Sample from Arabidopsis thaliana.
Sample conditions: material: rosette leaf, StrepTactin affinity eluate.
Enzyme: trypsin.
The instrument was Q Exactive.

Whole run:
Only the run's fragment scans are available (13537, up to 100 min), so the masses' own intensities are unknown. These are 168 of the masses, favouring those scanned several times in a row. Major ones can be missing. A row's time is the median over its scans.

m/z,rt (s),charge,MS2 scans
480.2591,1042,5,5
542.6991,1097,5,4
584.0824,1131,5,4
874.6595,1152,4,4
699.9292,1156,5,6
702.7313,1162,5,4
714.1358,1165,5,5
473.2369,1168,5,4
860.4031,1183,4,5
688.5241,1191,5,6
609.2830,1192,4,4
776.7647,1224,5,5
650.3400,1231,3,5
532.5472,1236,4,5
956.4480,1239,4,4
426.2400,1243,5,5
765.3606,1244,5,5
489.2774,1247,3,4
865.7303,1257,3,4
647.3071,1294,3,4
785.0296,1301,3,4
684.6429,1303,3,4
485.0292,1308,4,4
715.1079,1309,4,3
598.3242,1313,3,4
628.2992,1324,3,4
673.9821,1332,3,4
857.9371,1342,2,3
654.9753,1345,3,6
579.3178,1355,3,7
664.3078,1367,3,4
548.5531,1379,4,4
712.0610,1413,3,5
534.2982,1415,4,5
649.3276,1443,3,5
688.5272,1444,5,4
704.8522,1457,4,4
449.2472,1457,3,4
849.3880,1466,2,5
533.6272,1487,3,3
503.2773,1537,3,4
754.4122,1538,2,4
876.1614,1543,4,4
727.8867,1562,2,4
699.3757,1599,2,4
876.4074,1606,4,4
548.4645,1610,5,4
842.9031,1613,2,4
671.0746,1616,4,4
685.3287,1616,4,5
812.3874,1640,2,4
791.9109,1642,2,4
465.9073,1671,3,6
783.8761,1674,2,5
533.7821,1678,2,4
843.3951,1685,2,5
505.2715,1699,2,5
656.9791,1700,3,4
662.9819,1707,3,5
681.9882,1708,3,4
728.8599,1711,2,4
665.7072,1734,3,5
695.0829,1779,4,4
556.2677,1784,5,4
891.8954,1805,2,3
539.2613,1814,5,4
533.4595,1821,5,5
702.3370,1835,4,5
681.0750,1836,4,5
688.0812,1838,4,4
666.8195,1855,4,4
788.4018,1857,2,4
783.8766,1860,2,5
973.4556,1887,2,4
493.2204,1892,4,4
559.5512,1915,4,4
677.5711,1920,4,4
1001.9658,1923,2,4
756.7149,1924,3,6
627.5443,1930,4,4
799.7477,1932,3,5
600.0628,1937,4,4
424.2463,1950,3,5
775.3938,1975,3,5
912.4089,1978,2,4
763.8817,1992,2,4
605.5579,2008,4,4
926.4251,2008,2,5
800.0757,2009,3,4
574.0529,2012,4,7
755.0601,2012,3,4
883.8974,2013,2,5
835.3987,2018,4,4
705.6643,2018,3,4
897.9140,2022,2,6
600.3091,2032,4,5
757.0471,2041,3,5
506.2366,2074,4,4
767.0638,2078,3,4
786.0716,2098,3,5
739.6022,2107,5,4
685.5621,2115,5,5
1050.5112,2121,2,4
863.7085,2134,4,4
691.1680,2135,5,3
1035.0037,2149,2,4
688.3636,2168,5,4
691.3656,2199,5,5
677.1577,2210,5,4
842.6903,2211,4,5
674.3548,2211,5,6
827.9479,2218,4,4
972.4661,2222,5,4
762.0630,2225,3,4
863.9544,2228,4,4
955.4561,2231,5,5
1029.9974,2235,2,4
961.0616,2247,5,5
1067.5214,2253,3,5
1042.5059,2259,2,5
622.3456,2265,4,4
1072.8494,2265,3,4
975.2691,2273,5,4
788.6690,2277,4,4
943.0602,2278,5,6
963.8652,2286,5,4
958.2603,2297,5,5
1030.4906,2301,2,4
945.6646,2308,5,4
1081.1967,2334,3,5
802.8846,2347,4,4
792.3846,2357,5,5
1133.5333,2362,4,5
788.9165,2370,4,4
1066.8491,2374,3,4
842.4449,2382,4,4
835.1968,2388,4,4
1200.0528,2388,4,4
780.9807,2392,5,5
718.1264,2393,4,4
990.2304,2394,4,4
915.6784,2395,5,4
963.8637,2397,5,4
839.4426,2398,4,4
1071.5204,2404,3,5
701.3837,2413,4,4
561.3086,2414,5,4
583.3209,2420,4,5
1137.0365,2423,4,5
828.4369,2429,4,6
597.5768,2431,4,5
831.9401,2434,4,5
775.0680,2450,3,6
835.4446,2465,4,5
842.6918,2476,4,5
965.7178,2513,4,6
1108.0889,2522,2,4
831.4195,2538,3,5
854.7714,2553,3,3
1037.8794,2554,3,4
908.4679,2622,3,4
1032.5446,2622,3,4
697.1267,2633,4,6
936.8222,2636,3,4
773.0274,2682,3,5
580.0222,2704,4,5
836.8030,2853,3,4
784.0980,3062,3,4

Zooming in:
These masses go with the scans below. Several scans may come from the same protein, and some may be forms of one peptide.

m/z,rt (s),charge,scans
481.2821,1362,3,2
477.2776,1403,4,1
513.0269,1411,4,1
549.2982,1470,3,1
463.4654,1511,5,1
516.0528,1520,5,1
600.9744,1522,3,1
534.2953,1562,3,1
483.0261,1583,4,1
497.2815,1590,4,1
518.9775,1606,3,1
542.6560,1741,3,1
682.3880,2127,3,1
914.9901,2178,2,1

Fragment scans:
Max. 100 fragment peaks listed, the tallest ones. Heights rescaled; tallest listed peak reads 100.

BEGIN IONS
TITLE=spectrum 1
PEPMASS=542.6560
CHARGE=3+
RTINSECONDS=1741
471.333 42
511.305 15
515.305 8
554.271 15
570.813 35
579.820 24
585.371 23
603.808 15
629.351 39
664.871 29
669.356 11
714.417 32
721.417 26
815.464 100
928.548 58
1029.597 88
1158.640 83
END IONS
Match: ALLAVETLTENPKVK (99%)
From: Elongation factor Tu, chloroplastic (TUFA, P17745)
Annotated peaks: 471.333 -> y4; 515.305 -> y9 2+; 570.813 -> y10-H2O 2+; 579.820 -> y10 2+; 585.371 -> y5; 629.351 -> y11 2+; 664.871 -> y12 2+; 714.417 -> y6; 721.417 -> y13 2+; 815.464 -> y7; 928.548 -> y8; 1029.597 -> y9; 1158.640 -> y10

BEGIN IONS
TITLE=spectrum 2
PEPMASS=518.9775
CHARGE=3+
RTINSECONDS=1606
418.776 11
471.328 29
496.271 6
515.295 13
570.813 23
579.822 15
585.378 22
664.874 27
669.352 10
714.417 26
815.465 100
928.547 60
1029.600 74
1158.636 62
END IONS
Compared with scan 1, this peptide measures about 71.04 Da lighter. Shared peaks include that scan's y6, y7, y8, y9, y9 2+, y10, y10 2+ and y12 2+.
Match: LLAVETLTENPKVK (99%)
From: Elongation factor Tu, chloroplastic (TUFA, P17745)
Annotated peaks: 471.328 -> y4; 515.295 -> y9 2+; 570.813 -> y10-H2O 2+; 579.822 -> y10 2+; 585.378 -> y5; 664.874 -> y12 2+; 714.417 -> y6; 815.465 -> y7; 928.547 -> y8; 1029.600 -> y9; 1158.636 -> y10

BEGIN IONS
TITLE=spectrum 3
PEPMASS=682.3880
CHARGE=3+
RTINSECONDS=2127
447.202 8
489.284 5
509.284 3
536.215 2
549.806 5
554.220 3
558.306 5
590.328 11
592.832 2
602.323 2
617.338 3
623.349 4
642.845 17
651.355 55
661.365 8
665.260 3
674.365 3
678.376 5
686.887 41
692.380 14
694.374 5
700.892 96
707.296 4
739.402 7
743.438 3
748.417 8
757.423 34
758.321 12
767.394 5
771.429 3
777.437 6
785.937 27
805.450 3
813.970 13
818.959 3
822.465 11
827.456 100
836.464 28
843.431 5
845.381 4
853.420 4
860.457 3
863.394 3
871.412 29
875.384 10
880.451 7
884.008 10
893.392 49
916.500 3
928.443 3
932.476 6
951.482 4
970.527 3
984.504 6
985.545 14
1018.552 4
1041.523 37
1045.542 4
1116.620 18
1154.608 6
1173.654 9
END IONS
Match: FAIREGGK[Carbamidomethyl]TVGAGVIGTILE (60%); alternatively [Carbamidomethyl]-FAIREGGKTVGAGVIGTILE (5%); alternatively FAIRE[Carbamidomethyl]GGKTVGAGVIGTILE (5%)
Too few site-determining ions to place the modification firmly.
From: Elongation factor Tu, chloroplastic (TUFA, P17745), if the peptide is right
Annotated peaks, assuming the first: 509.284 -> b9 2+; 549.806 -> b10-H2O 2+; 617.338 -> b5; 642.845 -> b13-NH3 2+; 651.355 -> b13 2+; 674.365 -> b6; 692.380 -> b14-NH3 2+; 700.892 -> b14 2+; 748.417 -> b15-H2O 2+; 757.423 -> b15 2+; 777.437 -> b16-NH3 2+; 785.937 -> b16 2+; 827.456 -> b17-H2O 2+; 836.464 -> b17 2+; 884.008 -> b18-H2O 2+; 916.500 -> b8; 1116.620 -> b10; 1173.654 -> b11

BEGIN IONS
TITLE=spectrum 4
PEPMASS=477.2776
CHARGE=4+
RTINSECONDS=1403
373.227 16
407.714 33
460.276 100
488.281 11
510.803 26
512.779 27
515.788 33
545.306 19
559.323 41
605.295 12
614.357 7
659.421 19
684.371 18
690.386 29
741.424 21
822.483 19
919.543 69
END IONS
Match: LKVYEGVPTPYDKIKR (90%)
From: Large ribosomal subunit protein uL13w (RPL13AD, Q9FKC0)
Annotated peaks: 460.276 -> y7 2+; 510.803 -> y8 2+; 559.323 -> y9 2+; 659.421 -> y5; 690.386 -> b6; 822.483 -> y6; 919.543 -> y7

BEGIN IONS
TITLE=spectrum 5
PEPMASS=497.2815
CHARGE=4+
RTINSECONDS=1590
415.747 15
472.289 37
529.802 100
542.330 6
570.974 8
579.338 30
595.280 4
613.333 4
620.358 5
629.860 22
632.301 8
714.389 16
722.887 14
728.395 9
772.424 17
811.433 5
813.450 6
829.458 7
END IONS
Match: GTVK[Carbamidomethyl]VGETVDLVGLRETR (25%); alternatively [Carbamidomethyl]-GTVKVGETVDLVGLRETR (15%)
Too few site-determining ions to place the modification firmly.
From: Elongation factor Tu, chloroplastic (TUFA, P17745), if the peptide is right
Annotated peaks, assuming the first: 415.747 -> y7 2+; 472.289 -> y8 2+; 529.802 -> y9 2+; 542.330 -> b5; 579.338 -> y10 2+; 629.860 -> y11 2+; 714.389 -> y6-NH3; 722.887 -> y13 2+; 728.395 -> b7; 772.424 -> y14 2+; 811.433 -> b8-H2O; 813.450 -> y7-NH3

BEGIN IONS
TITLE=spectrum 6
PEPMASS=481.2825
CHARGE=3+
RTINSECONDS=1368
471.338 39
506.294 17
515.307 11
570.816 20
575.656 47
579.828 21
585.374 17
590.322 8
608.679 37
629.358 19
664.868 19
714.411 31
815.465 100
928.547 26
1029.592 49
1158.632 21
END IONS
Compared with scan 2, the neutral mass is about 113.08 Da lighter. Recurring here: scan 2's y6, y7, y8, y9, y9 2+, y10, y10 2+ and y12 2+.
Match: LAVETLTENPKVK (99%)
From: Elongation factor Tu, chloroplastic (TUFA, P17745)
Annotated peaks: 506.294 -> y9-H2O 2+; 515.307 -> y9 2+; 570.816 -> y10-H2O 2+; 579.828 -> y10 2+; 585.374 -> y5; 590.322 -> b11-NH3 2+; 629.358 -> y11 2+; 664.868 -> y12 2+; 714.411 -> y6; 815.465 -> y7; 928.547 -> y8; 1029.592 -> y9; 1158.632 -> y10

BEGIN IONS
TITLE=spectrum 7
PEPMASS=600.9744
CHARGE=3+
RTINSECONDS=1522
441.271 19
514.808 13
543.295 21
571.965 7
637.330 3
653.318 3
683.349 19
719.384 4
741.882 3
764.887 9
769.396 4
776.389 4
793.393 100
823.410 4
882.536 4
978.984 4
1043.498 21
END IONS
Match: SKGYGFVTFRDPEAAR (90%)
From: RRM domain-containing protein (AN1_LOCUS6684, A0A5S9WUV3)
Annotated peaks: 543.295 -> y5; 571.965 -> y15 3+; 683.349 -> y12 2+; 764.887 -> y13 2+; 793.393 -> y14 2+; 823.410 -> b8-NH3

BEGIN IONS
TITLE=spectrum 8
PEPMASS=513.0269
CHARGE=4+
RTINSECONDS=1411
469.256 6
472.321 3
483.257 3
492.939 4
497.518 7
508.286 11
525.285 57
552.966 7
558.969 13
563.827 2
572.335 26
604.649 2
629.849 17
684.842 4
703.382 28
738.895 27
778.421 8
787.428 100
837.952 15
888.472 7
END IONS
Match: TTATTPAFDKSLLNQRER (90%)
From: Tubulin alpha-6 chain (AN1_LOCUS4120, A0A654EH35)
Annotated peaks: 469.256 -> y11 3+; 492.939 -> y12 3+; 508.286 -> y8 2+; 525.285 -> y13 3+; 558.969 -> y14 3+; 563.827 -> y9-NH3 2+; 572.335 -> y9 2+; 629.849 -> y10 2+; 703.382 -> y11 2+; 738.895 -> y12 2+; 778.421 -> y13-H2O 2+; 787.428 -> y13 2+; 837.952 -> y14 2+; 888.472 -> y15 2+

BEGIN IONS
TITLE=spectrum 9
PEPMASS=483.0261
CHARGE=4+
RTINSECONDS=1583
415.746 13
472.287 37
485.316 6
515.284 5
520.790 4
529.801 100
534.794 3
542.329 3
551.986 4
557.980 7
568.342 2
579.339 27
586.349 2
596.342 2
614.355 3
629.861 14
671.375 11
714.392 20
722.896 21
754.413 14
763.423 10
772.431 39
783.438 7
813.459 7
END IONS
Match: GTVKVGETVDLVGLRETR (99%)
From: Elongation factor Tu, chloroplastic (TUFA, P17745)
Annotated peaks: 415.746 -> y7 2+; 472.287 -> y8 2+; 485.316 -> b5; 515.284 -> y14 3+; 520.790 -> y9-H2O 2+; 529.801 -> y9 2+; 542.329 -> b6; 551.986 -> b16 3+; 557.980 -> y15 3+; 579.339 -> y10 2+; 629.861 -> y11 2+; 671.375 -> b7; 714.392 -> y6-NH3; 722.896 -> y13 2+; 754.413 -> b8-H2O; 763.423 -> y14-H2O 2+; 772.431 -> b8; 813.459 -> y7-NH3

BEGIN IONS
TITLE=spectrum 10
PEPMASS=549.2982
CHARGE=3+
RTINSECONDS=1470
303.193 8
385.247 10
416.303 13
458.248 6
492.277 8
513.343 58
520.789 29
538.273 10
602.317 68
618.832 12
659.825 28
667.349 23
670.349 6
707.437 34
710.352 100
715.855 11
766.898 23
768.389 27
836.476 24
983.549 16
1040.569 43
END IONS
Match: ILTDYGFEGHPLRK (99%)
From: NADH dehydrogenase [ubiquinone] iron-sulfur protein 3 (NAD9, Q95748)
Annotated peaks: 416.303 -> y3; 492.277 -> y8 2+; 513.343 -> y4; 520.789 -> y9 2+; 602.317 -> y10 2+; 659.825 -> y11 2+; 707.437 -> y6; 710.352 -> y12 2+; 766.898 -> y13 2+; 836.476 -> y7; 983.549 -> y8; 1040.569 -> y9

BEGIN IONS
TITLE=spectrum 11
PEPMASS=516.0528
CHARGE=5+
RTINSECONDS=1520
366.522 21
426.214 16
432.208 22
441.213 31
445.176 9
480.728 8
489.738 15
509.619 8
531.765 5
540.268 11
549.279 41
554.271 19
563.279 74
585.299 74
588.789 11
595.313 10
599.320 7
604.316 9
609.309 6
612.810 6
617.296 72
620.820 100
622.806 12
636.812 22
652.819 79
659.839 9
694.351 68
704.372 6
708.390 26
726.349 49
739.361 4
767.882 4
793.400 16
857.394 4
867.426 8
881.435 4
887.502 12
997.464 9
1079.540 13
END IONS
Match: KEEGGRHSPFFAGYRPQFYM[Oxidation]R (90%)
From: Elongation factor Tu, chloroplastic (TUFA, P17745)
Annotated peaks: 432.208 -> b8-H2O 2+; 441.213 -> b8 2+; 480.728 -> b9-H2O 2+; 489.738 -> b9 2+; 554.271 -> b10-H2O 2+; 563.279 -> b10 2+; 585.299 -> y9-CH4SO 2+; 588.789 -> y8 2+; 617.296 -> y9 2+; 620.820 -> y10-CH4SO 2+; 636.812 -> b11 2+; 652.819 -> y10 2+; 694.351 -> y11-CH4SO 2+; 726.349 -> y11 2+; 793.400 -> y6-CH4SO; 857.394 -> y6; 881.435 -> b8

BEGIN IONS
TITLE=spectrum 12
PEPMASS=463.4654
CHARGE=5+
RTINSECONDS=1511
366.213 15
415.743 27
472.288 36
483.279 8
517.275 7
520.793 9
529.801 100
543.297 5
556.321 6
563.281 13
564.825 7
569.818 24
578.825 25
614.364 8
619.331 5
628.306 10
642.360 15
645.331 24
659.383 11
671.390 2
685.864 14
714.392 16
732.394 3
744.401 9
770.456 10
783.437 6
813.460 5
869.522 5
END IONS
Relative to scan 9, the neutral mass is about 384.22 Da heavier. Shared peaks include scan 9's y7 2+, y8 2+ and y9 2+. Moved by the same mass: scan 9's b5 to 869.522 (b8 here).
Match: VERGTVKVGETVDLVGLRETR (90%)
From: Elongation factor Tu, chloroplastic (TUFA, P17745)
Annotated peaks: 366.213 -> y6 2+; 415.743 -> y7 2+; 472.288 -> y8 2+; 520.793 -> y9-H2O 2+; 529.801 -> y9 2+; 543.297 -> b5; 569.818 -> b11-H2O 2+; 578.825 -> b11 2+; 614.364 -> a6; 642.360 -> b6; 685.864 -> b13 2+; 714.392 -> y6-NH3; 770.456 -> b7; 783.437 -> b15-NH3 2+; 813.460 -> y7-NH3; 869.522 -> b8

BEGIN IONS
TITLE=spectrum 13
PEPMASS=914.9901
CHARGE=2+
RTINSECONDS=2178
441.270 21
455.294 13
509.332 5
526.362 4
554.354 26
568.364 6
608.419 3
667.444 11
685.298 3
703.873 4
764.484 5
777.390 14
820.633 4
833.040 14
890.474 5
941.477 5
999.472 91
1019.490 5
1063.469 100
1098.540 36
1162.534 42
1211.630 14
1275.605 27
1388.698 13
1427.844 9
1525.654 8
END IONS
Match: IVVELIVPVAC[Carbamidomethyl]EQGM[Oxidation]R (90%)
From: Elongation factor Tu, chloroplastic (TUFA, P17745)
Annotated peaks: 441.270 -> b4; 526.362 -> a5; 554.354 -> b5; 667.444 -> b6; 685.298 -> internal PVAC[Carbamidomethyl]EQ; 999.472 -> y9-CH4SO; 1063.469 -> y9; 1098.540 -> y10-CH4SO; 1162.534 -> y10; 1275.605 -> y11; 1388.698 -> y12

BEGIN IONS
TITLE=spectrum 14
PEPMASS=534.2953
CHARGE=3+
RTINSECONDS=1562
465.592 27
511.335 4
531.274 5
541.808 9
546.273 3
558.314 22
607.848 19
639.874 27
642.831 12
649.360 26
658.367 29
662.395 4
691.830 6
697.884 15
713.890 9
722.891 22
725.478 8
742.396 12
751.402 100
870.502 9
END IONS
Match: VGETVDLVGLRE[Carbamidomethyl]TR (20%); alternatively VGETVD[Carbamidomethyl]LVGLRETR (15%)
Too few site-determining ions to place the modification firmly.
From: Elongation factor Tu, chloroplastic (TUFA, P17745), if the peptide is right
Annotated peaks, assuming the first: 558.314 -> y9 2+; 607.848 -> y10 2+; 649.360 -> y11-H2O 2+; 658.367 -> y11 2+; 713.890 -> b13 2+; 722.891 -> y12 2+; 742.396 -> y13-H2O 2+; 751.402 -> y13 2+

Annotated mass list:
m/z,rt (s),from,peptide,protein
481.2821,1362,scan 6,LAVETLTENPKVK,TUFA
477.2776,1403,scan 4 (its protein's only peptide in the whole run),LKVYEGVPTPYDKIKR,RPL13AD (rests on one peptide)
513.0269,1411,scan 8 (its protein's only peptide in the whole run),TTATTPAFDKSLLNQRER,Tubulin alpha-6 chain (A0A654EH35) (rests on one peptide)
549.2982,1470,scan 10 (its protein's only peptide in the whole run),ILTDYGFEGHPLRK,NAD9 (rests on one peptide)
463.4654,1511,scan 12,VERGTVKVGETVDLVGLRETR,TUFA
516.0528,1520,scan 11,KEEGGRHSPFFAGYRPQFYM[Oxidation]R,TUFA
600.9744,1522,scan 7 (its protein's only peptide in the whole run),SKGYGFVTFRDPEAAR,RRM domain-containing protein (A0A5S9WUV3) (rests on one peptide)
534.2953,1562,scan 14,VGETVDLVGLRE[Carbamidomethyl]TR (only a guess),"TUFA, if the peptide is right"
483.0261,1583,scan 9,GTVKVGETVDLVGLRETR,TUFA
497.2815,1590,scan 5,GTVK[Carbamidomethyl]VGETVDLVGLRETR (only a guess),"TUFA, if the peptide is right"
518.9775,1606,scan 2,LLAVETLTENPKVK,TUFA
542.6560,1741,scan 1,ALLAVETLTENPKVK,TUFA
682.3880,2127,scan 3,FAIREGGK[Carbamidomethyl]TVGAGVIGTILE (uncertain),"TUFA, if the peptide is right"
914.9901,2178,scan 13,IVVELIVPVAC[Carbamidomethyl]EQGM[Oxidation]R,TUFA

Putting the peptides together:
- Scans 1, 2, 6, 9, 11, 12 and 13: 7 peptides of Elongation factor Tu, chloroplastic (TUFA, P17745). These scans cover residues 242-256, 309-329, 391-411 and 441-456 of its 476 residues. Scans 3, 5 and 14 may belong here too.